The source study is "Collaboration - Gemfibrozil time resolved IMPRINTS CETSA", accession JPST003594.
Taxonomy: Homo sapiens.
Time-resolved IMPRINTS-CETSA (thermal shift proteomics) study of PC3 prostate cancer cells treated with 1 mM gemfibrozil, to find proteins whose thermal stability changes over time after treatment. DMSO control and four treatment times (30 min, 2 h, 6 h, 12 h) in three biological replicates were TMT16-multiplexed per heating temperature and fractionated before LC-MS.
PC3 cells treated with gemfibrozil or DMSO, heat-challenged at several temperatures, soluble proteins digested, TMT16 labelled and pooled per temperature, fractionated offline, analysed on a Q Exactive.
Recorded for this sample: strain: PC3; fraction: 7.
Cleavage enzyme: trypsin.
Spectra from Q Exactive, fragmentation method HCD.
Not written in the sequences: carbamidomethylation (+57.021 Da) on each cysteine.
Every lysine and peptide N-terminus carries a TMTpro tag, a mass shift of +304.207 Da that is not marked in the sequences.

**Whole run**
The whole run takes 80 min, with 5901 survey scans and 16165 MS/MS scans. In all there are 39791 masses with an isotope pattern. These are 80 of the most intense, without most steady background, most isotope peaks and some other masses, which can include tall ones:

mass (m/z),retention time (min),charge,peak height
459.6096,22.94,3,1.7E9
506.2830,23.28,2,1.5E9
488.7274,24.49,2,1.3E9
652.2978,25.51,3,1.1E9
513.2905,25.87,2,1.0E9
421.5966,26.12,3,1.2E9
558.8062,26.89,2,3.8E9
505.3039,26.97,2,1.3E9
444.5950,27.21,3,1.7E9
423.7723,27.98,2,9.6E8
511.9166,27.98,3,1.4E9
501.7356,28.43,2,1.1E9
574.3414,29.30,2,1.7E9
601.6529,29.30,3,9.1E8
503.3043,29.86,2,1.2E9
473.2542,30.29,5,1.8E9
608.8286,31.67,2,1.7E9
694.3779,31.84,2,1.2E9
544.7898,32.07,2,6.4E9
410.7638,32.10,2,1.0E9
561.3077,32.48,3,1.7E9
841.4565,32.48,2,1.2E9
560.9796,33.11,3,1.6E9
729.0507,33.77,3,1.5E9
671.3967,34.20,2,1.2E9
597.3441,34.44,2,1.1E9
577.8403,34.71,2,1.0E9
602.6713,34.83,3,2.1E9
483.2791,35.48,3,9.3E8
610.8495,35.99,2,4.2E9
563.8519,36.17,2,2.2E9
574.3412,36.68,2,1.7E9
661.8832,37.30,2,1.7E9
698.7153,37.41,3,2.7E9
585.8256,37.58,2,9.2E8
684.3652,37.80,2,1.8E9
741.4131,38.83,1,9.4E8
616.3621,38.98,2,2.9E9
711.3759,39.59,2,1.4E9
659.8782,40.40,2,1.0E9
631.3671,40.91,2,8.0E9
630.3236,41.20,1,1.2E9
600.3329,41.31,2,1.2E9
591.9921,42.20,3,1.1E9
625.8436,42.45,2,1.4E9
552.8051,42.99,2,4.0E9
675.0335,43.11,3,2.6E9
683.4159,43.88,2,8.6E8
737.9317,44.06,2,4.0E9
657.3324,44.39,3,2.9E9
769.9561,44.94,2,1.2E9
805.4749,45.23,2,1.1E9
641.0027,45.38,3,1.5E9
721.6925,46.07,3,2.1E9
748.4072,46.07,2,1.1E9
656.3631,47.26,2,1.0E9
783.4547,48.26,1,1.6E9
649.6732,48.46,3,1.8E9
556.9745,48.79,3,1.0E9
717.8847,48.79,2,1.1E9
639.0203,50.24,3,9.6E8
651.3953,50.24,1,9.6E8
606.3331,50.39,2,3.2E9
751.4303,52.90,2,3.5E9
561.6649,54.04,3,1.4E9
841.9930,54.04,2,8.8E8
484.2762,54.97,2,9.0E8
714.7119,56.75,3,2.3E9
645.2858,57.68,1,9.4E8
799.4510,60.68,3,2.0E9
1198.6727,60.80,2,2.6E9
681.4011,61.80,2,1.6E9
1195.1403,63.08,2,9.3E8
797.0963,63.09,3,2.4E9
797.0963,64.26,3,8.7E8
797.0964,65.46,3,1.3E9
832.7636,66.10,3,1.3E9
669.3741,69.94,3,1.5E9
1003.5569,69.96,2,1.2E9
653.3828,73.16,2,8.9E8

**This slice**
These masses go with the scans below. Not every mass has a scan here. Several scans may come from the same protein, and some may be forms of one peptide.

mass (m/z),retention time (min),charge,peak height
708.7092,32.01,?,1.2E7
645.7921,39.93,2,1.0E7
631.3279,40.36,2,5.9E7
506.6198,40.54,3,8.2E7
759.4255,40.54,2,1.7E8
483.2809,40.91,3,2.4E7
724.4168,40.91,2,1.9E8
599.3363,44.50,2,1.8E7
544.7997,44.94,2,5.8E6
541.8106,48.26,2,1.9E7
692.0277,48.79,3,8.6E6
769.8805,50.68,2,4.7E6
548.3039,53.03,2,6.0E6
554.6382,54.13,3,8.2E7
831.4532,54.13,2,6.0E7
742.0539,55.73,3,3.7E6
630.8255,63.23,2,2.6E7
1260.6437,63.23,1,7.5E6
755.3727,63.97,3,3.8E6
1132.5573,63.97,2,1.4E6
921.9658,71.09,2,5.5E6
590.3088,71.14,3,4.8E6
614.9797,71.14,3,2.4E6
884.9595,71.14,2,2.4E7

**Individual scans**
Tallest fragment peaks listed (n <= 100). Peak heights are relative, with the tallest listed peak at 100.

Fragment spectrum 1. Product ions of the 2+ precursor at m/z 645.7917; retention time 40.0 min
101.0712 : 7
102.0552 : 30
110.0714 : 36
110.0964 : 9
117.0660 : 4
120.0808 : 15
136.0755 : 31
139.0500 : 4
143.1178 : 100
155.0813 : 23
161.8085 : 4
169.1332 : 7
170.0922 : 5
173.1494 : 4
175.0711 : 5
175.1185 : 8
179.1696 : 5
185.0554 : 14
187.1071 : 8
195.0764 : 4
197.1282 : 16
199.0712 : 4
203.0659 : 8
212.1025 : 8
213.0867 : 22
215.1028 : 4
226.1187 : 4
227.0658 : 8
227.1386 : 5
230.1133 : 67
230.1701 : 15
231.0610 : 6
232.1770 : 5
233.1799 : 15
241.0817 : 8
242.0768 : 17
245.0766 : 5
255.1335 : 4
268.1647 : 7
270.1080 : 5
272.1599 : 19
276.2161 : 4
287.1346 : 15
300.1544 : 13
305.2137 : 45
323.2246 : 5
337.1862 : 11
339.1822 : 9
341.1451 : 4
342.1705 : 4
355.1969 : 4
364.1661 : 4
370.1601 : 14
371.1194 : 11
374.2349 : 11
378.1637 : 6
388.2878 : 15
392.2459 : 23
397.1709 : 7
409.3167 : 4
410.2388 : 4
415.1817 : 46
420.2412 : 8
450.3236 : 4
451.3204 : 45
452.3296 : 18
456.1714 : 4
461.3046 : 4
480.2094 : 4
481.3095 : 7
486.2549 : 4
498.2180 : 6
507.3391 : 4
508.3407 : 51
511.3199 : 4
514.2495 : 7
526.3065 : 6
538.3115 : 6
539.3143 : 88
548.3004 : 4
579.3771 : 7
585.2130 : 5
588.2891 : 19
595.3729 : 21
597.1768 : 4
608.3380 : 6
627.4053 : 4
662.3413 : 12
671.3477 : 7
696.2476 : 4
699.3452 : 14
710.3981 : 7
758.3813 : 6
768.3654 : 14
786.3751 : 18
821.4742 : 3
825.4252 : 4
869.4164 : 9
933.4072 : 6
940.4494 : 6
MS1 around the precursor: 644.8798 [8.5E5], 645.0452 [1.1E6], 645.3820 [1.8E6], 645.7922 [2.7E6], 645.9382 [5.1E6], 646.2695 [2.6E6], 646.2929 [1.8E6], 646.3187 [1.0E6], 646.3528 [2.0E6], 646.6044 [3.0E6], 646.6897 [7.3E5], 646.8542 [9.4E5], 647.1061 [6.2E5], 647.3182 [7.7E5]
Call: SFCSM(ox)AGPN
Estimated probability: 0.99
Protein: N(G),N(G)-dimethylarginine dimethylaminohydrolase 1 (DDAH1, O94760)
Matched peaks: 120.0808 [Imm-F], 212.1025 [y(2)-H2O+], 213.0867 [y(2)-NH3+], 226.1187 [int. AGP], 230.1133 [y(2)+], 270.1080 [y(3)-NH3+], 287.1346 [y(3)+], 305.2137 [intact tag], 341.1451 [y(4)-NH3+], 392.2459 [b(1)+], 511.3199 [a(2)+], 539.3143 [b(2)+], 671.3477 [a(3)+], 699.3452 [b(3)+], 758.3813 [a(4)+], 768.3654 [b(4)-H2O+], 786.3751 [b(4)+], 869.4164 [b(5)-CH4SO+], 933.4072 [b(5)+], 940.4494 [b(6)-CH4SO+]

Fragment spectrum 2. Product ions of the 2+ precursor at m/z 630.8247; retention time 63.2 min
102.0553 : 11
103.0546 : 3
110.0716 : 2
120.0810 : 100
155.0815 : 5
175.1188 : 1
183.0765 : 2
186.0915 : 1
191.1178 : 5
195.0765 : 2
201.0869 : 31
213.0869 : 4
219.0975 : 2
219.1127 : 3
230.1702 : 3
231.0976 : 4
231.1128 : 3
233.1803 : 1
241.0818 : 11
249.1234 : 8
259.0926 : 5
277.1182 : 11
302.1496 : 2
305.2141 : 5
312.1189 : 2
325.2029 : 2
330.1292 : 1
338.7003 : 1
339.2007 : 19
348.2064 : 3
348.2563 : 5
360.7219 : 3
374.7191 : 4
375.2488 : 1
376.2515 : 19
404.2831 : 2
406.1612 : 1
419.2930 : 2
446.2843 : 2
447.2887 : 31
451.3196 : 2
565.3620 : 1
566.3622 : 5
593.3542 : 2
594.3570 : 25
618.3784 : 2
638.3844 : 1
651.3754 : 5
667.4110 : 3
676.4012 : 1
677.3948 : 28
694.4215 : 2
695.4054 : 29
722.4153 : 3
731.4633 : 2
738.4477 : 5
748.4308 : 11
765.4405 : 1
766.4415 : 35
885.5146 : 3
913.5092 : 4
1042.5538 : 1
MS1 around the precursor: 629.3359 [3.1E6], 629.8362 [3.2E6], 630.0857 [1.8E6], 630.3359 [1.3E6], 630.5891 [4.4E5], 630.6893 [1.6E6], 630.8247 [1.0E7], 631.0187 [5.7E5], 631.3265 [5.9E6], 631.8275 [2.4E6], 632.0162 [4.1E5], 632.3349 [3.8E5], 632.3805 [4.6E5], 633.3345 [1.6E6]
Call: AAFTAFEEA
Estimated probability: 0.99
Protein: Coiled-coil domain-containing protein 124 (CCDC124, Q96CT7)
Matched peaks: 102.0553 [Imm-E], 120.0810 [Imm-F], 191.1178 [int. AF-CO], 201.0869 [y(2)-H2O+], 219.0975 [y(2)+], 219.1127 [int. AF], 231.0976 [int. EE-CO], 231.1128 [int. FT-H2O], 241.0818 [int. EE-H2O], 249.1234 [int. FT], 259.0926 [int. EE], 277.1182 [int. FE], 305.2141 [intact tag], 330.1292 [y(3)-H2O+], 348.2563 [a(1)+], 376.2515 [b(1)+], 406.1612 [int. FEE], 419.2930 [a(2)+], 447.2887 [b(2)+], 566.3622 [a(3)+], 594.3570 [b(3)+], 667.4110 [a(4)+], 677.3948 [b(4)-H2O+], 695.4054 [b(4)+], 738.4477 [a(5)+], 748.4308 [b(5)-H2O+], 766.4415 [b(5)+], 885.5146 [a(6)+], 913.5092 [b(6)+], 1042.5538 [b(7)+]

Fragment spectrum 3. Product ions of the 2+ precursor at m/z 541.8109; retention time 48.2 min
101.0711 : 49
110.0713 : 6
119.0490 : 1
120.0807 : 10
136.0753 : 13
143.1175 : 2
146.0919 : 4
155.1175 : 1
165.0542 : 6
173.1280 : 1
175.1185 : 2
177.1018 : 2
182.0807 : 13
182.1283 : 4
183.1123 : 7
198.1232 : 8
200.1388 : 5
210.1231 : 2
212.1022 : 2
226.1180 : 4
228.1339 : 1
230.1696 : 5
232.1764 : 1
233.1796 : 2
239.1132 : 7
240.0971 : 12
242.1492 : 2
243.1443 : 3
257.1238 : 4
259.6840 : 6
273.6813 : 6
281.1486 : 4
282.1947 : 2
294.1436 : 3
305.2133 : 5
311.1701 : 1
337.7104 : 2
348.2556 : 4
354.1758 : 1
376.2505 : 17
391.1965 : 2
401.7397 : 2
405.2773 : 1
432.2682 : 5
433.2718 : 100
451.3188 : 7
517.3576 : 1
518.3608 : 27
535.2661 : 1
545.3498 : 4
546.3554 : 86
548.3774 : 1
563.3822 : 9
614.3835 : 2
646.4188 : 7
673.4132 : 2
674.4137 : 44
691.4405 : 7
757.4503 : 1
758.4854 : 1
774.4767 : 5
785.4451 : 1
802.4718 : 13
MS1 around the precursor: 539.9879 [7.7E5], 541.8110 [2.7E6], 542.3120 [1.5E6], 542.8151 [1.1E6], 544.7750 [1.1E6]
Call: AGIQQVY
Estimated probability: 0.99
Protein: Cullin-1 (CUL1, Q13616)
Matched peaks: 101.0711 [Imm-Q], 136.0753 [Imm-Y], 182.0807 [y(1)+], 200.1388 [int. QV-CO], 228.1339 [int. QV], 242.1492 [int. IQ], 257.1238 [int. QQ], 281.1486 [y(2)+], 305.2133 [intact tag], 348.2556 [a(1)+], 376.2505 [b(1)+], 391.1965 [y(3)-H2O+], 405.2773 [a(2)+], 433.2718 [b(2)+], 518.3608 [a(3)+], 546.3554 [b(3)+], 646.4188 [a(4)+], 674.4137 [b(4)+], 774.4767 [a(5)+], 785.4451 [b(5)-NH3+], 802.4718 [b(5)+]

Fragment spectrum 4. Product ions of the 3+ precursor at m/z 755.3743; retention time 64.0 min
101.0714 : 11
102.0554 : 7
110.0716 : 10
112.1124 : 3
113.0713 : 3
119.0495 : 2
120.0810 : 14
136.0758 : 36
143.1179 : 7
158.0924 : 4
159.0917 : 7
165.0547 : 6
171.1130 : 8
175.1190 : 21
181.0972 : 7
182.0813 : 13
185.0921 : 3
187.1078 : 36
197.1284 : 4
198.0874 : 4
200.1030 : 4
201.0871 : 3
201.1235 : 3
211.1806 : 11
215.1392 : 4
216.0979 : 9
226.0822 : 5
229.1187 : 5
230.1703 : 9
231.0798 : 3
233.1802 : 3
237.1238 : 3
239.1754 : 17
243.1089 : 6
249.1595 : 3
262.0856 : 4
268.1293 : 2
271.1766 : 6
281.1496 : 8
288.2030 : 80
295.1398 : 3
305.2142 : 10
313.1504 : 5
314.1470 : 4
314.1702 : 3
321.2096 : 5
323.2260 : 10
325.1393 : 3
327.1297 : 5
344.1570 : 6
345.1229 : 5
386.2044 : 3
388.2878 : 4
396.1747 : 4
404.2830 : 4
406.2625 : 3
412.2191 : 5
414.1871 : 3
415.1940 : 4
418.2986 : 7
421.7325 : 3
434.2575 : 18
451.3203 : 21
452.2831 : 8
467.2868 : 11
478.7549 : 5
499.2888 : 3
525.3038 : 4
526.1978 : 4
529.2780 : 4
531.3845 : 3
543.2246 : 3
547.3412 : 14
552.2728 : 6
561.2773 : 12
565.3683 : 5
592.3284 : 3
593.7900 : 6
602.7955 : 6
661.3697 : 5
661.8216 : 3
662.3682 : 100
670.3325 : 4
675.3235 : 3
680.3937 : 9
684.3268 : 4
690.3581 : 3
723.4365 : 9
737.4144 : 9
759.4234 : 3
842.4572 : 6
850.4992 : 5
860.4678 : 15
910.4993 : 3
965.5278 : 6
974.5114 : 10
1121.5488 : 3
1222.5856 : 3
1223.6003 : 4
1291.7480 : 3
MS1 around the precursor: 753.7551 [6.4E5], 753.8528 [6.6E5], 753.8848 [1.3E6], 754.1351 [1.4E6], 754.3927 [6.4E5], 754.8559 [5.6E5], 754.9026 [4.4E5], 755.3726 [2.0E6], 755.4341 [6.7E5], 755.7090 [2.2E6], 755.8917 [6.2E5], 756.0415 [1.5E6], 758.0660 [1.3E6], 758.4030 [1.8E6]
Call: ELDPTNM(ox)TYITNQAAVY
Estimated probability: 0.99
Protein: Stress-induced-phosphoprotein 1 (STIP1, P31948)
Matched peaks: 101.0714 [Imm-Q], 102.0554 [Imm-E], 136.0758 [Imm-Y], 182.0813 [y(1)+], 281.1496 [y(2)+], 295.1398 [int. PTN-H2O], 305.2142 [intact tag], 313.1504 [int. PTN], 314.1470 [int. NQA], 344.1570 [int. TNQ], 406.2625 [a(1)+], 415.1940 [int. TNQA], 434.2575 [b(1)+], 526.1978 [int. NM(ox)TY], 547.3412 [b(2)+], 662.3682 [b(3)+], 759.4234 [b(4)+], 842.4572 [b(5)-H2O+], 860.4678 [b(5)+], 974.5114 [b(6)+], 1121.5488 [b(7)+], 1222.5856 [b(8)+]

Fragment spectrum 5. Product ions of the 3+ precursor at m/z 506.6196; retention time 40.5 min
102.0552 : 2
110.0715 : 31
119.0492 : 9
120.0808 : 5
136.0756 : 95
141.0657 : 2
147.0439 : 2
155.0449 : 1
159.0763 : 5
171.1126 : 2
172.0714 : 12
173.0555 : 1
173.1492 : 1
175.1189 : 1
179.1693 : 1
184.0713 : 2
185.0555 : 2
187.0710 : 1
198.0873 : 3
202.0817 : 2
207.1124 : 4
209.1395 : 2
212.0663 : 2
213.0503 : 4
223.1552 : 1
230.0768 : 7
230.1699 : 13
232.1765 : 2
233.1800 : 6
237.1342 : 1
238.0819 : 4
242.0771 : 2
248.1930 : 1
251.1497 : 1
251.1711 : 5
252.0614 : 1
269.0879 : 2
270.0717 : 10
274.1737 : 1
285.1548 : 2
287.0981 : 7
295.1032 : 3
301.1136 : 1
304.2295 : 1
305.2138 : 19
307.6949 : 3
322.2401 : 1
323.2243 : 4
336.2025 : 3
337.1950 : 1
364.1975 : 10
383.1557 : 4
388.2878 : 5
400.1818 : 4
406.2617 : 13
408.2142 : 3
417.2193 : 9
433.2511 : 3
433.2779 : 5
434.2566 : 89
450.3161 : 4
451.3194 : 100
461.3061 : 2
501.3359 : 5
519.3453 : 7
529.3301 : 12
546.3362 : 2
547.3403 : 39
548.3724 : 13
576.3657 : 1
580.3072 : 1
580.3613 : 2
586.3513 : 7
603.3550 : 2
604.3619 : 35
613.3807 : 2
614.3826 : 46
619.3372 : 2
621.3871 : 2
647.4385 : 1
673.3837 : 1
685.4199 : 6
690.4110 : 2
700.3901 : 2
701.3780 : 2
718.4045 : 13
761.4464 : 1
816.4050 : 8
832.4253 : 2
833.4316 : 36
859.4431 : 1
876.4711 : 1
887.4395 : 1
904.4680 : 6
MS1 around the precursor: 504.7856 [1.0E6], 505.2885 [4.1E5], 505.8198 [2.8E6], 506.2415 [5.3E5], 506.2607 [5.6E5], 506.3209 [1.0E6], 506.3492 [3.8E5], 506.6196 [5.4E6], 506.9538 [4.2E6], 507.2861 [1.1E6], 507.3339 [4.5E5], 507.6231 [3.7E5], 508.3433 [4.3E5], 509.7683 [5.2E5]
Call: ELGNDAYK
Estimated probability: 0.99
Protein: Stress-induced-phosphoprotein 1 (STIP1, P31948)
Matched peaks: 102.0552 [Imm-E], 136.0756 [Imm-Y], 159.0763 [int. DA-CO], 171.1126 [int. LG], 172.0714 [int. GN], 187.0710 [int. DA], 202.0817 [int. ND-CO], 230.0768 [int. ND], 285.1548 [int. LGN], 287.0981 [int. GND], 301.1136 [int. NDA], 305.2138 [intact tag], 307.6949 [y(2)++], 400.1818 [int. LGND], 406.2617 [a(1)+], 434.2566 [b(1)+], 451.3194 [y(1)+], 519.3453 [a(2)+], 529.3301 [b(2)-H2O+], 547.3403 [b(2)+], 576.3657 [a(3)+], 586.3513 [b(3)-H2O+], 604.3619 [b(3)+], 614.3826 [y(2)+], 685.4199 [y(3)+], 690.4110 [a(4)+], 700.3901 [b(4)-H2O+], 701.3780 [b(4)-NH3+], 718.4045 [b(4)+], 816.4050 [b(5)-NH3+], 833.4316 [b(5)+], 876.4711 [a(6)+], 887.4395 [b(6)-NH3+], 904.4680 [b(6)+]

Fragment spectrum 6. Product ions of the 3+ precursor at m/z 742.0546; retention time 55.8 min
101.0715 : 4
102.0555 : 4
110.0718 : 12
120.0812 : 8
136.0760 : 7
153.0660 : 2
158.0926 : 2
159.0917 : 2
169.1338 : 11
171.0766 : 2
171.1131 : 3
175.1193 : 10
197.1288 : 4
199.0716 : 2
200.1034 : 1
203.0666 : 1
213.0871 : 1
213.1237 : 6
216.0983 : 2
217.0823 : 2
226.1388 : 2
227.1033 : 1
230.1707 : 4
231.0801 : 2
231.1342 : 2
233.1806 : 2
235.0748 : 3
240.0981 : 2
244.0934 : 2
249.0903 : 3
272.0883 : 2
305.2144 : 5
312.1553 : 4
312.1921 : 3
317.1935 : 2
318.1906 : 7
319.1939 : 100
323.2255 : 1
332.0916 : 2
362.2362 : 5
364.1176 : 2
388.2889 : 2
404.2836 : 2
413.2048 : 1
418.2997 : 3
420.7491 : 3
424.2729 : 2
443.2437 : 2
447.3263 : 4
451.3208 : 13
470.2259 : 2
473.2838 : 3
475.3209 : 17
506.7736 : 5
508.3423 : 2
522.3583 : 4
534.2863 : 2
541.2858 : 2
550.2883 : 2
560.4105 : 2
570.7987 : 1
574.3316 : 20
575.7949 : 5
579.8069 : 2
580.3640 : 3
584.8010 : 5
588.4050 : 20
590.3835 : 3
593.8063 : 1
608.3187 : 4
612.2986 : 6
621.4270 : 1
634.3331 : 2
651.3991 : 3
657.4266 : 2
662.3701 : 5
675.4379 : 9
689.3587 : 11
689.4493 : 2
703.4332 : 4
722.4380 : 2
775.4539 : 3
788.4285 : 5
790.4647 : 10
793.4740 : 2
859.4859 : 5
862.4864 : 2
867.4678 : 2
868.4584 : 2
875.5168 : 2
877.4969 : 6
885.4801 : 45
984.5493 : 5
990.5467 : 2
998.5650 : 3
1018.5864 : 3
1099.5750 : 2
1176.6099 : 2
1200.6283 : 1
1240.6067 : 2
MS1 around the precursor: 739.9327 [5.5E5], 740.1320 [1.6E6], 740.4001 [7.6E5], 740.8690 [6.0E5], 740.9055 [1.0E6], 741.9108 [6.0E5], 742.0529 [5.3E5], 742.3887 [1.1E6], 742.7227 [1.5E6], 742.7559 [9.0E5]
Call: GLLSDSM(ox)TDVPVDTGVAAR
Estimated probability: 0.99
Protein: Tumor protein D54 (TPD52L2, O43399)
Matched peaks: 158.0926 [y(1)-NH3+], 175.1193 [y(1)+], 305.2144 [intact tag], 312.1553 [int. DVP], 317.1935 [y(3)+], 362.2362 [b(1)+], 364.1176 [int. M(ox)TD], 413.2048 [int. TDVP], 443.2437 [y(9)++], 447.3263 [a(2)+], 470.2259 [int. PVDTG], 473.2838 [y(5)+], 475.3209 [b(2)+], 541.2858 [y(11)-H2O++], 550.2883 [y(11)++], 560.4105 [a(3)+], 574.3316 [y(6)+], 588.4050 [b(3)+], 657.4266 [b(4)-H2O+], 675.4379 [b(4)+], 689.3587 [y(7)+], 788.4285 [y(8)+], 790.4647 [b(5)+], 859.4859 [b(6)-H2O+], 867.4678 [y(9)-H2O+], 868.4584 [y(9)-NH3+], 877.4969 [b(6)+], 885.4801 [y(9)+], 984.5493 [y(10)+], 1099.5750 [y(11)+], 1176.6099 [b(9)-CH4SO+], 1200.6283 [y(12)+], 1240.6067 [b(9)+]

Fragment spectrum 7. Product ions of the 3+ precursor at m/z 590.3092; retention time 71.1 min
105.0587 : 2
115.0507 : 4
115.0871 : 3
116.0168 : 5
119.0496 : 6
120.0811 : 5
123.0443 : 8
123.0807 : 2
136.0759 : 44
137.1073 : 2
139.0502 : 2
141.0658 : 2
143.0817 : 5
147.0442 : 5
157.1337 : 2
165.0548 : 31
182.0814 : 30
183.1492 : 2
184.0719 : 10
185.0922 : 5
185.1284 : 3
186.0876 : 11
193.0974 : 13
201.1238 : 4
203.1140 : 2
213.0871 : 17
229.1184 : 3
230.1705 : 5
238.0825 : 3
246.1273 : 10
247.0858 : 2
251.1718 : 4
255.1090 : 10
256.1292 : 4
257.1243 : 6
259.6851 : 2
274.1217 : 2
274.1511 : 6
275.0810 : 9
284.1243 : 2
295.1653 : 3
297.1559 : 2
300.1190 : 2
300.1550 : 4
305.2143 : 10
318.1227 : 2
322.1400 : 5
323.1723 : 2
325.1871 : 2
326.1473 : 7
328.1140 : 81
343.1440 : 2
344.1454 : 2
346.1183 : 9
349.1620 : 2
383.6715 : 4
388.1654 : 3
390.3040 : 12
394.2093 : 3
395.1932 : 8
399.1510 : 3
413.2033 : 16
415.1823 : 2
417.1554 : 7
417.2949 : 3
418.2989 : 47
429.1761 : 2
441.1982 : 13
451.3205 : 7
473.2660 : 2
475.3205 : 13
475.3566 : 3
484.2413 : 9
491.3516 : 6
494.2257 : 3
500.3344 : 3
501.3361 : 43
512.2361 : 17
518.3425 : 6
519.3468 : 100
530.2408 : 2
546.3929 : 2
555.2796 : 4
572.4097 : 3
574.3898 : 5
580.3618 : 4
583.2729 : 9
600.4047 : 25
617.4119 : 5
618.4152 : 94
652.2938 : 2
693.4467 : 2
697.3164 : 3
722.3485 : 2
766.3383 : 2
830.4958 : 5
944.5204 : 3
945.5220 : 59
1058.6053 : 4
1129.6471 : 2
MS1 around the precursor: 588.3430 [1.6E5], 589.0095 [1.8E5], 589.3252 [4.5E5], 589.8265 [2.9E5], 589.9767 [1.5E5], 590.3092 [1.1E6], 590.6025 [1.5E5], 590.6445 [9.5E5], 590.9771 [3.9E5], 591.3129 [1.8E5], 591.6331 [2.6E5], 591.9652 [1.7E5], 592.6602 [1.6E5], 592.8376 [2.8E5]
Call: LTVPDDIAANCIY
Estimated probability: 0.99
Protein: N(G),N(G)-dimethylarginine dimethylaminohydrolase 1 (DDAH1, O94760)
Matched peaks: 115.0871 [int. AA-CO], 136.0759 [Imm-Y], 143.0817 [int. AA], 157.1337 [int. IA-CO], 182.0814 [y(1)+], 185.0922 [int. PD-CO], 185.1284 [int. IA], 186.0876 [int. AN], 201.1238 [int. TV], 213.0871 [int. PD], 229.1184 [int. DI], 246.1273 [int. CI-CO], 247.0858 [int. NC-CO], 257.1243 [int. AAN], 274.1217 [int. CI], 275.0810 [int. NC], 295.1653 [y(2)+], 300.1550 [int. DIA], 305.2143 [intact tag], 328.1140 [int. PDD], 344.1454 [int. DDI], 346.1183 [int. ANC], 388.1654 [int. NCI], 390.3040 [a(1)+], 413.2033 [int. TVPD], 415.1823 [int. DDIA], 417.1554 [int. AANC], 418.2989 [b(1)+], 441.1982 [int. PDDI], 491.3516 [a(2)+], 501.3361 [b(2)-H2O+], 512.2361 [int. PDDIA], 519.3468 [b(2)+], 583.2729 [int. PDDIAA], 600.4047 [b(3)-H2O+], 618.4152 [b(3)+], 830.4958 [b(5)+], 945.5220 [b(6)+], 1058.6053 [b(7)+], 1129.6471 [b(8)+]

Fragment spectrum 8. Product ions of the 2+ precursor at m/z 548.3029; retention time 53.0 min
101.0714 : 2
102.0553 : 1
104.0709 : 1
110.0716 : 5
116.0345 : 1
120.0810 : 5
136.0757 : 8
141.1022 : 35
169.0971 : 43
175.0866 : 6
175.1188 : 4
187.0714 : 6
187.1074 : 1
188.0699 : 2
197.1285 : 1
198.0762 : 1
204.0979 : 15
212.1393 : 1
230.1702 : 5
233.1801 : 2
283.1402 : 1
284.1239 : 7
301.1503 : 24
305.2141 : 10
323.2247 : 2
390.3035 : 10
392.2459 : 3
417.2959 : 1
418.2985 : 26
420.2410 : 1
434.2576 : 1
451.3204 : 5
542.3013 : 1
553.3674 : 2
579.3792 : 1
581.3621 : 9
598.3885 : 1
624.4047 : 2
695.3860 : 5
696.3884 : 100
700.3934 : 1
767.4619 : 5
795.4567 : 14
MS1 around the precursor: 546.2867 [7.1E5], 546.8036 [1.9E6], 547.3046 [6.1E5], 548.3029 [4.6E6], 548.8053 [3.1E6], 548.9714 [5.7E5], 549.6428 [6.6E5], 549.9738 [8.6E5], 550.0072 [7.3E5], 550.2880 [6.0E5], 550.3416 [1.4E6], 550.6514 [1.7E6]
Call: LYDVPAN
Estimated probability: 0.95
Protein: Mitotic checkpoint protein BUB3 (BUB3, O43684)
Matched peaks: 116.0345 [y(1)-NH3+], 136.0757 [Imm-Y], 141.1022 [int. PA-CO], 169.0971 [int. PA], 187.0714 [y(2)-NH3+], 197.1285 [int. VP], 204.0979 [y(2)+], 283.1402 [y(3)-H2O+], 284.1239 [y(3)-NH3+], 301.1503 [y(3)+], 305.2141 [intact tag], 390.3035 [a(1)+], 418.2985 [b(1)+], 553.3674 [a(2)+], 581.3621 [b(2)+], 696.3884 [b(3)+], 767.4619 [a(4)+], 795.4567 [b(4)+]

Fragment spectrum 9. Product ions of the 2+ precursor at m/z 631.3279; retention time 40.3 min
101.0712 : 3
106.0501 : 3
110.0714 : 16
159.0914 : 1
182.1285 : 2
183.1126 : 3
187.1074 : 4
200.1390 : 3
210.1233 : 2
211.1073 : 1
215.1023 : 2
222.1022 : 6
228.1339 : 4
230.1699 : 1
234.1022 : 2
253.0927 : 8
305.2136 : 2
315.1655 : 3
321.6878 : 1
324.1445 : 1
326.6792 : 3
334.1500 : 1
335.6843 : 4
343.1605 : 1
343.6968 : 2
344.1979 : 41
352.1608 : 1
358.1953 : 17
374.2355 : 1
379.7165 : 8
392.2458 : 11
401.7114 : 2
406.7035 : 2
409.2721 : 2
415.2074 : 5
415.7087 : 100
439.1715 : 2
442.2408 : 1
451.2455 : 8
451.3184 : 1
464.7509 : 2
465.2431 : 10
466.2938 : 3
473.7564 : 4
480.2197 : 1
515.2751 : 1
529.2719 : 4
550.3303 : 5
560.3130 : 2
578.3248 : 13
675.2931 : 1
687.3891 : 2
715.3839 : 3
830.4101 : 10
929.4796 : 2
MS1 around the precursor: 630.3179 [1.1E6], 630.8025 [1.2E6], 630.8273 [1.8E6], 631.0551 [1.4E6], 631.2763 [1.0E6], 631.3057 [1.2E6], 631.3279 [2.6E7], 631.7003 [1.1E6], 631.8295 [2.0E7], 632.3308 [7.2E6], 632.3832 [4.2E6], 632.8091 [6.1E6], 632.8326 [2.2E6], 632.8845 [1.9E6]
Call: SWHDVQVS
Estimated probability: 0.99
Protein: Tumor protein D54 (TPD52L2, O43399)
Matched peaks: 101.0712 [Imm-Q], 106.0501 [y(1)+], 110.0714 [Imm-H], 159.0914 [Imm-W], 187.1074 [y(2)-H2O+], 200.1390 [int. VQ-CO], 215.1023 [int. DV], 228.1339 [int. VQ], 253.0927 [int. HD], 305.2136 [intact tag], 315.1655 [y(3)-H2O+], 324.1445 [int. WH], 343.1605 [int. DVQ], 352.1608 [int. HDV], 392.2458 [b(1)+], 406.7035 [b(4)-H2O++], 415.7087 [b(4)++], 439.1715 [int. WHD], 465.2431 [b(5)++], 480.2197 [int. HDVQ], 529.2719 [b(6)++], 550.3303 [a(2)+], 560.3130 [b(2)-H2O+], 578.3248 [b(2)+], 687.3891 [a(3)+], 715.3839 [b(3)+], 830.4101 [b(4)+], 929.4796 [b(5)+]

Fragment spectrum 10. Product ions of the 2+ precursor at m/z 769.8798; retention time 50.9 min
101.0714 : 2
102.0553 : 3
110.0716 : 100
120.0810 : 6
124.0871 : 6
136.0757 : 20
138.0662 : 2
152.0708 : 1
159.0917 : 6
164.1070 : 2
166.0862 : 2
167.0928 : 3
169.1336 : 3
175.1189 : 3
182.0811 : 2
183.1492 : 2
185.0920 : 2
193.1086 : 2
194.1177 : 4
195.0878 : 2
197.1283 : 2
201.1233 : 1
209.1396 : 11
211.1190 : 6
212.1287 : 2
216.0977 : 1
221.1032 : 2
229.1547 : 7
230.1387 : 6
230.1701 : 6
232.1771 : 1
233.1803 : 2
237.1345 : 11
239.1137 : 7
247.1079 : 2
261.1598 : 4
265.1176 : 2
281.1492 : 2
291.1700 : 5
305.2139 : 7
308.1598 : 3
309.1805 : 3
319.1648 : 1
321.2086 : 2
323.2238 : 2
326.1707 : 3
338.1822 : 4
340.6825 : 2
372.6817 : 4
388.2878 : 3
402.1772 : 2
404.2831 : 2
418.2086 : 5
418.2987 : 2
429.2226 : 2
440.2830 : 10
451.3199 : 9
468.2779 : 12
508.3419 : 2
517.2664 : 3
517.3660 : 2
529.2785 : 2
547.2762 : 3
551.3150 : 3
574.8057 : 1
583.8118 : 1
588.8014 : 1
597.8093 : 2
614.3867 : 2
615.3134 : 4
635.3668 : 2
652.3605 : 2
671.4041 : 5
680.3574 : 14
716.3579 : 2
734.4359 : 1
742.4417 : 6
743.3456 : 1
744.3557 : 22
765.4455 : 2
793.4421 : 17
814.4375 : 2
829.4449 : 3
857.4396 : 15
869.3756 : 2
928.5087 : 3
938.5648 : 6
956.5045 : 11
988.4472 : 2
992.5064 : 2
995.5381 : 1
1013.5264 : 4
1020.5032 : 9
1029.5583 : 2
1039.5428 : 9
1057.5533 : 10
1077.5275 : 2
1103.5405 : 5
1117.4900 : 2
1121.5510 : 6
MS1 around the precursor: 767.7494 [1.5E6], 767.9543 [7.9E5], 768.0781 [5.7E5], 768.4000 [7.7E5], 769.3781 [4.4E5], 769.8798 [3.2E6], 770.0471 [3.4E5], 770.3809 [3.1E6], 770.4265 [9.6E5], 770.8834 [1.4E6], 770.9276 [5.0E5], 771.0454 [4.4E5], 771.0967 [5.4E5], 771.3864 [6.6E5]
Call: YM(ox)ELYTHVY
Estimated probability: 0.99
Protein: Cullin-1 (CUL1, Q13616)
Matched peaks: 102.0553 [Imm-E], 110.0716 [Imm-H], 136.0757 [Imm-Y], 182.0811 [y(1)+], 209.1396 [int. HV-CO], 211.1190 [int. TH-CO], 221.1032 [int. TH-H2O], 237.1345 [int. HV], 239.1137 [int. TH], 247.1079 [int. YT-H2O], 265.1176 [int. YT], 281.1492 [y(2)+], 305.2139 [intact tag], 338.1822 [int. THV], 402.1772 [int. YTH], 418.2086 [y(3)+], 440.2830 [a(1)+], 468.2779 [b(1)+], 551.3150 [b(2)-CH4SO+], 615.3134 [b(2)+], 680.3574 [b(3)-CH4SO+], 716.3579 [a(3)+], 744.3557 [b(3)+], 793.4421 [b(4)-CH4SO+], 829.4449 [a(4)+], 857.4396 [b(4)+], 956.5045 [b(5)-CH4SO+], 992.5064 [a(5)+], 1020.5032 [b(5)+], 1057.5533 [b(6)-CH4SO+], 1103.5405 [b(6)-H2O+], 1121.5510 [b(6)+]

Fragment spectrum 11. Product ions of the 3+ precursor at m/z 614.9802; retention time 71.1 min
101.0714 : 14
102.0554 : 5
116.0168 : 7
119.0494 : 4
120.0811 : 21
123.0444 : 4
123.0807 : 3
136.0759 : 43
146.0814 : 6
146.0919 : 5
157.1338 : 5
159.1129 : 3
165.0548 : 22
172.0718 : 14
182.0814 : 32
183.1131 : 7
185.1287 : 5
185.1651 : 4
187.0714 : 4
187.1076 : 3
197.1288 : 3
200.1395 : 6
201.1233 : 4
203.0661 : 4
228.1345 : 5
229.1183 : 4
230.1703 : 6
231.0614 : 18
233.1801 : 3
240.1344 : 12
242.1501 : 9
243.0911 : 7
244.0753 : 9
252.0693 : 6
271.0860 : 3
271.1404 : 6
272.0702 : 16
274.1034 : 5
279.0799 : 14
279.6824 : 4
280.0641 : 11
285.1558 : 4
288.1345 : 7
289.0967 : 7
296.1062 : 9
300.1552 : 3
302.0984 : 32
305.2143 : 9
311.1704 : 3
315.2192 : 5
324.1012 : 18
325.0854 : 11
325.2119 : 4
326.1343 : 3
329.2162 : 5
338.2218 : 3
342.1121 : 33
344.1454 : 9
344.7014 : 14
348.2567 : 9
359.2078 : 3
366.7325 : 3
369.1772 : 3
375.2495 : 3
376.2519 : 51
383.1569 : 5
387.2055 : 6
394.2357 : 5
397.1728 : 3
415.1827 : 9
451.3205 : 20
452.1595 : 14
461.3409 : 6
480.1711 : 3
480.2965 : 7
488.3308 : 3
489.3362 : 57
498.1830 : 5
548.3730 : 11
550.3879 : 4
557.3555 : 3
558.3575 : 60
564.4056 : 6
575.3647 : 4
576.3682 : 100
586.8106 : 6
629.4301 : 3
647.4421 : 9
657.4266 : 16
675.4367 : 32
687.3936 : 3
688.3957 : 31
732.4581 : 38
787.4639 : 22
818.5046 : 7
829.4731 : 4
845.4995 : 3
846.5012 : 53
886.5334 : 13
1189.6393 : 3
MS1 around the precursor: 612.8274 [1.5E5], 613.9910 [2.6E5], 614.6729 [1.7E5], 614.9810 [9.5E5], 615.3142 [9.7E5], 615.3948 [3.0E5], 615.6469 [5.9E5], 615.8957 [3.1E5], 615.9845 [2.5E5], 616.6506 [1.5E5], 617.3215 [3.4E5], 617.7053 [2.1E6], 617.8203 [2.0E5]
Call: ALSVGNIDDALQCY
Estimated probability: 0.99
Protein: Stress-induced-phosphoprotein 1 (STIP1, P31948)
Matched peaks: 101.0714 [Imm-Q], 136.0759 [Imm-Y], 157.1338 [int. AL-CO], 159.1129 [int. SV-CO], 172.0718 [int. GN], 182.0814 [y(1)+], 183.1131 [int. LS-H2O], 185.1287 [int. AL], 187.0714 [int. DA], 187.1076 [int. SV], 200.1395 [int. NI-CO], 201.1233 [int. LS], 203.0661 [int. DD-CO], 228.1345 [int. NI], 229.1183 [int. ID], 231.0614 [int. DD], 242.1501 [int. LQ], 271.1404 [int. VGN], 285.1558 [int. GNI], 289.0967 [int. QC], 300.1552 [int. DAL], 302.0984 [int. DDA], 305.2143 [intact tag], 324.1012 [y(2)-H2O+], 342.1121 [y(2)+], 344.1454 [int. IDD], 348.2567 [a(1)+], 376.2519 [b(1)+], 415.1827 [int. IDDA], 452.1595 [y(3)-H2O+], 461.3409 [a(2)+], 489.3362 [b(2)+], 548.3730 [a(3)+], 558.3575 [b(3)-H2O+], 576.3682 [b(3)+], 647.4421 [a(4)+], 657.4266 [b(4)-H2O+], 675.4367 [b(4)+], 732.4581 [b(5)+], 818.5046 [a(6)+], 829.4731 [b(6)-NH3+], 846.5012 [b(6)+], 1189.6393 [b(9)+]

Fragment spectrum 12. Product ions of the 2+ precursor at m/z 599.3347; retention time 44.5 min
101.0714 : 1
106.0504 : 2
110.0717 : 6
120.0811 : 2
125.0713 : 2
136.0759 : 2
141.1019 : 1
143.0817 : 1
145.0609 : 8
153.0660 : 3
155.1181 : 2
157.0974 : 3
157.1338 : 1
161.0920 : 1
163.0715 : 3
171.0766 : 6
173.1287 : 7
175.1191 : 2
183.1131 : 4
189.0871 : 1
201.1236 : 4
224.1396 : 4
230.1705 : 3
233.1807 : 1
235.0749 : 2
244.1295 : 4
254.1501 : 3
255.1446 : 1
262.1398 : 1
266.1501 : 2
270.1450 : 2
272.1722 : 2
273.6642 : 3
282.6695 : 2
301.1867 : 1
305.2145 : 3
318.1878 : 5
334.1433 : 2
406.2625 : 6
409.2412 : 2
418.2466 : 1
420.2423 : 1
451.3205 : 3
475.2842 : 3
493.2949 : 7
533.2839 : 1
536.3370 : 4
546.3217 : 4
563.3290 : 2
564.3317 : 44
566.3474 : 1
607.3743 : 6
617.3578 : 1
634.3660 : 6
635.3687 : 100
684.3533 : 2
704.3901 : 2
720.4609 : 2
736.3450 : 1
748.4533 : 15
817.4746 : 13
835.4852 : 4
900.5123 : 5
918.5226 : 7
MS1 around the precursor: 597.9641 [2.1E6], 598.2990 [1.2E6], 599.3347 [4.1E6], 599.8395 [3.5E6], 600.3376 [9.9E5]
Call: TSAALSTVGS
Estimated probability: 0.99
Protein: Tumor protein D54 (TPD52L2, O43399)
Matched peaks: 106.0504 [y(1)+], 143.0817 [int. AA], 145.0609 [y(2)-H2O+], 157.0974 [int. VG], 161.0920 [int. ST-CO], 163.0715 [y(2)+], 171.0766 [int. ST-H2O], 173.1287 [int. LS-CO], 183.1131 [int. LS-H2O], 189.0871 [int. ST], 201.1236 [int. LS], 244.1295 [y(3)-H2O+], 262.1398 [y(3)+], 305.2145 [intact tag], 406.2625 [b(1)+], 475.2842 [b(2)-H2O+], 493.2949 [b(2)+], 536.3370 [a(3)+], 546.3217 [b(3)-H2O+], 564.3317 [b(3)+], 607.3743 [a(4)+], 617.3578 [b(4)-H2O+], 635.3687 [b(4)+], 720.4609 [a(5)+], 748.4533 [b(5)+], 817.4746 [b(6)-H2O+], 835.4852 [b(6)+], 918.5226 [b(7)-H2O+]

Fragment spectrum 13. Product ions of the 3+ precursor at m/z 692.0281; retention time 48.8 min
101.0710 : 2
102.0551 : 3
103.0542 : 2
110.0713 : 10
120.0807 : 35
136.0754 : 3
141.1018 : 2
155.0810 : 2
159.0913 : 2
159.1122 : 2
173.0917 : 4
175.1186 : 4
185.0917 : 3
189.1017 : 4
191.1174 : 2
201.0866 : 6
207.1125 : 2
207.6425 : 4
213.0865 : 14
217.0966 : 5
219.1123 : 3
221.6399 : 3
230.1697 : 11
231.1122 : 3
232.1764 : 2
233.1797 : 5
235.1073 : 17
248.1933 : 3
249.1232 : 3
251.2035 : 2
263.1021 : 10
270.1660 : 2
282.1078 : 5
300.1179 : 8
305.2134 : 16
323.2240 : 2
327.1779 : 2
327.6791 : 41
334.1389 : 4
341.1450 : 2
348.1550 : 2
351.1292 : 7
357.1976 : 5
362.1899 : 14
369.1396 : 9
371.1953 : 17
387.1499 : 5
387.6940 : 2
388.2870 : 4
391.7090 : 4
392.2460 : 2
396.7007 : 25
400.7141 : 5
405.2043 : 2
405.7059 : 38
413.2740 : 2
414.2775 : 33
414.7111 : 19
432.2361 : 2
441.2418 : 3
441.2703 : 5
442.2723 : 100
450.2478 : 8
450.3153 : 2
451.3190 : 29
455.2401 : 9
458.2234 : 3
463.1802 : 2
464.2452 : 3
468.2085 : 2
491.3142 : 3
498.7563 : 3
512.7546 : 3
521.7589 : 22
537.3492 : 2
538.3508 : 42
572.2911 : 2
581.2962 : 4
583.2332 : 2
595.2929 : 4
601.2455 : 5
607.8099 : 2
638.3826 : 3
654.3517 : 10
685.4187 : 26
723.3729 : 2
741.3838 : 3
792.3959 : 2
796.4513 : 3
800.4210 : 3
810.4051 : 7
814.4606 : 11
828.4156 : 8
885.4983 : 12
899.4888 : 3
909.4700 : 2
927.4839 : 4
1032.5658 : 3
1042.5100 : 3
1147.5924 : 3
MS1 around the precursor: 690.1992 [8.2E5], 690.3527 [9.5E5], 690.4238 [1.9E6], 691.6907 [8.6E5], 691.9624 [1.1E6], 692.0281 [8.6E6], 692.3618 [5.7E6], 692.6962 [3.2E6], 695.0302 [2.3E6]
Call: HPDSSVN(deam)FAEFSK
Estimated probability: 0.99
Protein: High mobility group protein B2 (HMGB2, P26583)
Matched peaks: 102.0551 [Imm-E], 110.0713 [Imm-H], 120.0807 [Imm-F], 173.0917 [int. AE-CO], 185.0917 [int. PD-CO], 191.1174 [int. FA-CO], 201.0866 [int. AE], 207.1125 [int. FS-CO], 213.0865 [int. PD], 217.0966 [int. FS-H2O], 219.1123 [int. FA], 221.6399 [b(1)++], 235.1073 [int. FS], 263.1021 [int. N(deam)F], 270.1660 [b(2)++], 282.1078 [int. PDS-H2O], 300.1179 [int. PDS], 305.2134 [intact tag], 327.6791 [b(3)++], 334.1389 [int. N(deam)FA], 348.1550 [int. FAE], 362.1899 [b(4)-H2O++], 371.1953 [b(4)++], 387.1499 [int. PDSS], 405.7059 [b(5)-H2O++], 414.2775 [a(1)+], 414.7111 [b(5)++], 442.2723 [b(1)+], 451.3190 [y(1)+], 455.2401 [b(6)-H2O++], 463.1802 [int. N(deam)FAE], 464.2452 [b(6)++], 512.7546 [b(7)-H2O++], 521.7589 [b(7)++], 538.3508 [y(2)+], 595.2929 [b(8)++], 601.2455 [int. PDSSVN(deam)], 654.3517 [b(3)+], 685.4187 [y(3)+], 723.3729 [b(4)-H2O+], 741.3838 [b(4)+], 796.4513 [y(4)-H2O+], 800.4210 [a(5)+], 810.4051 [b(5)-H2O+], 814.4606 [y(4)+], 828.4156 [b(5)+], 885.4983 [y(5)+], 899.4888 [a(6)+], 909.4700 [b(6)-H2O+], 927.4839 [b(6)+], 1032.5658 [y(6)+], 1042.5100 [b(7)+], 1147.5924 [y(7)+]

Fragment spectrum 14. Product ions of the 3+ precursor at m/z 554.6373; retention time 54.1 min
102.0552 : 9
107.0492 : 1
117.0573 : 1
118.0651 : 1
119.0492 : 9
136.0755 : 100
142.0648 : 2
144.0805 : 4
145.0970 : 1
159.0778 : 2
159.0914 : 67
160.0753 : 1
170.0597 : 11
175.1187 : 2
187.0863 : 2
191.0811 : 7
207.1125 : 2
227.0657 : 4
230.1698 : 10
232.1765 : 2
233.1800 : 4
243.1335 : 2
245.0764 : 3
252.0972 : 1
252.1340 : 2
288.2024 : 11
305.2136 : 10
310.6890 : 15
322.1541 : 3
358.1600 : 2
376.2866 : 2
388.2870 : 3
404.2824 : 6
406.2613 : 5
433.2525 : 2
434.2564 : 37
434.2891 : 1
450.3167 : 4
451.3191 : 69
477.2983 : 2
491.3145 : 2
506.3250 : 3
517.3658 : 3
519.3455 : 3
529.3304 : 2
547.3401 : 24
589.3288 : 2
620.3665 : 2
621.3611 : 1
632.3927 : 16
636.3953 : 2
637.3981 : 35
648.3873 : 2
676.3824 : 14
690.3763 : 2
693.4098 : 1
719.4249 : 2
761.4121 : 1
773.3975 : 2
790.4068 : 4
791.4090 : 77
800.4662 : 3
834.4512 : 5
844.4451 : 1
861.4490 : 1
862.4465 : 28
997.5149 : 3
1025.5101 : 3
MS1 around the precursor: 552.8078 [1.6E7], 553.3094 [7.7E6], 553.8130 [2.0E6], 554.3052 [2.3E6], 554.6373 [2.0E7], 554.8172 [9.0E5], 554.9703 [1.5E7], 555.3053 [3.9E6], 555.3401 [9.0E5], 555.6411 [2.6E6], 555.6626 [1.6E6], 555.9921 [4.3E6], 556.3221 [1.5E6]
Call: ELEDAYWK
Estimated probability: 0.99
Protein: Coiled-coil domain-containing protein 124 (CCDC124, Q96CT7)
Matched peaks: 102.0552 [Imm-E], 136.0755 [Imm-Y], 159.0914 [Imm-W], 227.0657 [int. ED-H2O], 243.1335 [int. LE], 245.0764 [int. ED], 305.2136 [intact tag], 310.6890 [y(2)-NH3++], 358.1600 [int. LED], 406.2613 [a(1)+], 434.2564 [b(1)+], 434.2891 [y(1)-NH3+], 451.3191 [y(1)+], 519.3455 [a(2)+], 529.3304 [b(2)-H2O+], 547.3401 [b(2)+], 620.3665 [y(2)-NH3+], 637.3981 [y(2)+], 648.3873 [a(3)+], 676.3824 [b(3)+], 773.3975 [b(4)-H2O+], 791.4090 [b(4)+], 800.4662 [y(3)+], 834.4512 [a(5)+], 862.4465 [b(5)+], 997.5149 [a(6)+], 1025.5101 [b(6)+]
Another precursor seems to contribute: VIDPATATSVDLR/3 at m/z 554.65, with 175.1187 [y(1)+], 288.2024 [y(2)+], 517.3658 [b(2)+], 589.3288 [y(5)+], 632.3927 [b(3)+], 690.3763 [y(6)+], 761.4121 [y(7)+]

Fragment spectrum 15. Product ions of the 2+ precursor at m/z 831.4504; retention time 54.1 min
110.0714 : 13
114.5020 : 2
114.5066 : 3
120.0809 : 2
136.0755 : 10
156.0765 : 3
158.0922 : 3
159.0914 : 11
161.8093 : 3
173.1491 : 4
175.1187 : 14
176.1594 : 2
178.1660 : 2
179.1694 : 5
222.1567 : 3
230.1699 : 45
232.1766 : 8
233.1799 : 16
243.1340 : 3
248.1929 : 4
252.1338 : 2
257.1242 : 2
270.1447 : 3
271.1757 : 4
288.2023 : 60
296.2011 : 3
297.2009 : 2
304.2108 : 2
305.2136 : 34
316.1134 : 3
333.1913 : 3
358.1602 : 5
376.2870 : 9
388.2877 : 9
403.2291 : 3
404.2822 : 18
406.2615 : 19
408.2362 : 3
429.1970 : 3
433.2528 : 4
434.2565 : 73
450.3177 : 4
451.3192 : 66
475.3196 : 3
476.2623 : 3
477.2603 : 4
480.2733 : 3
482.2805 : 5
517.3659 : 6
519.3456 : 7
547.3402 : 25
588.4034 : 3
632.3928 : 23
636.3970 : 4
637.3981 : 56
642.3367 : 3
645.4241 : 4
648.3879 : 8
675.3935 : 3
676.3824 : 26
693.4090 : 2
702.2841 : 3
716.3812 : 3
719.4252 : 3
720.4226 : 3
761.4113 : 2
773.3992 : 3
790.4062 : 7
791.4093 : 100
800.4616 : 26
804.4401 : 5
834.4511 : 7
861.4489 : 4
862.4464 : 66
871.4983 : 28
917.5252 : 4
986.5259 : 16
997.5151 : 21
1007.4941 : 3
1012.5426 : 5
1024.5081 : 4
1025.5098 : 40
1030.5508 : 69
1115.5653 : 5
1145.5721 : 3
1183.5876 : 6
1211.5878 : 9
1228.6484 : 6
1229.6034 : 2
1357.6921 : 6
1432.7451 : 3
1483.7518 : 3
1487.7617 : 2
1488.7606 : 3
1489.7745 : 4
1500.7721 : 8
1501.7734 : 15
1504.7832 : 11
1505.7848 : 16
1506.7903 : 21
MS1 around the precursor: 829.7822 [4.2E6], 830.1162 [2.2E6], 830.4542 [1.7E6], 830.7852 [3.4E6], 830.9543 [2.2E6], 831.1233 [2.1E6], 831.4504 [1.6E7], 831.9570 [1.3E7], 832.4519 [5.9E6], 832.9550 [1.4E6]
Same neutral mass as scan 14, in a different charge state and at about the same time. Shared peaks include scan 14's b(2)+, b(3)+, b(4)+, b(5)+, b(6)+, y(1)+, y(2)+ and y(3)+.
Call: ELEDAYWK
Estimated probability: 0.90
Protein: Coiled-coil domain-containing protein 124 (CCDC124, Q96CT7)
Matched peaks: 136.0755 [Imm-Y], 159.0914 [Imm-W], 243.1340 [int. LE], 305.2136 [intact tag], 316.1134 [int. EDA], 358.1602 [int. LED], 406.2615 [a(1)+], 429.1970 [int. LEDA], 434.2565 [b(1)+], 451.3192 [y(1)+], 519.3456 [a(2)+], 547.3402 [b(2)+], 637.3981 [y(2)+], 648.3879 [a(3)+], 676.3824 [b(3)+], 773.3992 [b(4)-H2O+], 791.4093 [b(4)+], 800.4616 [y(3)+], 834.4511 [a(5)+], 862.4464 [b(5)+], 871.4983 [y(4)+], 986.5259 [y(5)+], 997.5151 [a(6)+], 1007.4941 [b(6)-H2O+], 1025.5098 [b(6)+], 1115.5653 [y(6)+], 1183.5876 [a(7)+], 1211.5878 [b(7)+], 1228.6484 [y(7)+]
Another precursor seems to contribute: VIDPATATSVDLR/2 at m/z 831.47, with 175.1187 [y(1)+], 288.2023 [y(2)+], 403.2291 [y(3)+], 517.3659 [b(2)+], 632.3928 [b(3)+], 761.4113 [y(7)+], 1030.5508 [y(10)+], 1145.5721 [y(11)+]

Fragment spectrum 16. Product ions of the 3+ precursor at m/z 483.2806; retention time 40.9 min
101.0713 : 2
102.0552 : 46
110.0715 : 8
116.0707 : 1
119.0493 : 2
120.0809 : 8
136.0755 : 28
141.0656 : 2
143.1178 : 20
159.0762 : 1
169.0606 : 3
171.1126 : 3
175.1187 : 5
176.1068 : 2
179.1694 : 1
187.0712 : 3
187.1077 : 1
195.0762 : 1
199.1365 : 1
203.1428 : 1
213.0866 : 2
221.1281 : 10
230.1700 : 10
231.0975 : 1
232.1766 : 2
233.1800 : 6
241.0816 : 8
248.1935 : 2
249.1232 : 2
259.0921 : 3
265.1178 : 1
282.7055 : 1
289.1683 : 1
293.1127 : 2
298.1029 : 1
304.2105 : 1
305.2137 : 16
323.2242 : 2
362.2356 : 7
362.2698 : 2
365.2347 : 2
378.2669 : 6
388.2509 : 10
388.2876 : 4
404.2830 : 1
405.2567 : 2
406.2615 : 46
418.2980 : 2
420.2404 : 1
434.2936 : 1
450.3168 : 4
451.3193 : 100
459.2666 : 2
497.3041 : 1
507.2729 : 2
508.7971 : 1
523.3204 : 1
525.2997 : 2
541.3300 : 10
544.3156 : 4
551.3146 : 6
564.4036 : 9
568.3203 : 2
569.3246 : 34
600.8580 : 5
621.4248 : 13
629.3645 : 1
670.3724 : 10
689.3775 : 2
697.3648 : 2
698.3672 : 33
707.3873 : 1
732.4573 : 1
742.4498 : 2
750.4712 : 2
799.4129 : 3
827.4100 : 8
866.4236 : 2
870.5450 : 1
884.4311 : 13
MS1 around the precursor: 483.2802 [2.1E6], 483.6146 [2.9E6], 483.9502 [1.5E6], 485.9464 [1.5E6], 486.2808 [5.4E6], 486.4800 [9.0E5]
Call: TYEEGLK
Estimated probability: 0.99
Protein: Stress-induced-phosphoprotein 1 (STIP1, P31948)
Matched peaks: 102.0552 [Imm-E], 136.0755 [Imm-Y], 143.1178 [int. GL-CO], 159.0762 [int. EG-CO], 169.0606 [int. EG-H2O], 171.1126 [int. GL], 187.0712 [int. EG], 231.0975 [int. EE-CO], 241.0816 [int. EE-H2O], 259.0921 [int. EE], 265.1178 [int. YE-CO], 282.7055 [y(2)++], 293.1127 [int. YE], 305.2137 [intact tag], 378.2669 [a(1)+], 406.2615 [b(1)+], 434.2936 [y(1)-NH3+], 451.3193 [y(1)+], 541.3300 [a(2)+], 551.3146 [b(2)-H2O+], 564.4036 [y(2)+], 569.3246 [b(2)+], 621.4248 [y(3)+], 670.3724 [a(3)+], 698.3672 [b(3)+], 732.4573 [y(4)-H2O+], 750.4712 [y(4)+], 799.4129 [a(4)+], 827.4100 [b(4)+], 866.4236 [b(5)-H2O+], 884.4311 [b(5)+]

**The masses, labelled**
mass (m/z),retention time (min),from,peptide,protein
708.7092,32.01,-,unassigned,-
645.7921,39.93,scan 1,SFCSM(ox)AGPN,DDAH1
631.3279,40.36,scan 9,SWHDVQVS,TPD52L2
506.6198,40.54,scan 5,ELGNDAYK,STIP1
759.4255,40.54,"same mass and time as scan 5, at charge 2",ELGNDAYK,STIP1
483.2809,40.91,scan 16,TYEEGLK,STIP1
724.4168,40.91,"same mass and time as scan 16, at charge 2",TYEEGLK,STIP1
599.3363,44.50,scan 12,TSAALSTVGS,TPD52L2
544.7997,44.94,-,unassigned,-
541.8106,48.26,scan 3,AGIQQVY,CUL1
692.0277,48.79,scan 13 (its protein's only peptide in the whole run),HPDSSVN(deam)FAEFSK,HMGB2 (rests on one peptide)
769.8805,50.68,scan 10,YM(ox)ELYTHVY,CUL1
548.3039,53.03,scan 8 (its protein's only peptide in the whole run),LYDVPAN,BUB3 (rests on one peptide)
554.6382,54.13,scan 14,ELEDAYWK,CCDC124
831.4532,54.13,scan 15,ELEDAYWK,CCDC124
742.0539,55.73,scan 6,GLLSDSM(ox)TDVPVDTGVAAR,TPD52L2
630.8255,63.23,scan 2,AAFTAFEEA,CCDC124
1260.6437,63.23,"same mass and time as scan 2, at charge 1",AAFTAFEEA,CCDC124
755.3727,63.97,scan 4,ELDPTNM(ox)TYITNQAAVY,STIP1
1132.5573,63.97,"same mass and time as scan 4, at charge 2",ELDPTNM(ox)TYITNQAAVY,STIP1
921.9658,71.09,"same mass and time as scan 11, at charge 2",ALSVGNIDDALQCY,STIP1
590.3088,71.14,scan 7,LTVPDDIAANCIY,DDAH1
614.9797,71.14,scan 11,ALSVGNIDDALQCY,STIP1
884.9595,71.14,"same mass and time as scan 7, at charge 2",LTVPDDIAANCIY,DDAH1

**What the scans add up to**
- Scans 1 and 7: 2 peptides of N(G),N(G)-dimethylarginine dimethylaminohydrolase 1 (DDAH1, O94760). These scans cover residues 176-184 and 212-224 of its 285 residues.
- Scans 2, 14 and 15: 2 peptides of Coiled-coil domain-containing protein 124 (CCDC124, Q96CT7). These scans cover residues 33-40 and 171-179 of its 223 residues.
- Scans 3 and 10: 2 peptides of Cullin-1 (CUL1, Q13616). These scans cover residues 26-32 and 42-50 of its 776 residues.
- Scans 4, 5, 11 and 16: 4 peptides of Stress-induced-phosphoprotein 1 (STIP1, P31948). These scans cover residues 14-27, 94-100, 230-237 and 253-269 of its 543 residues.
- Scans 6, 9 and 12: 3 peptides of Tumor protein D54 (TPD52L2, O43399). These scans cover residues 16-34, 96-103 and 140-149 of its 206 residues.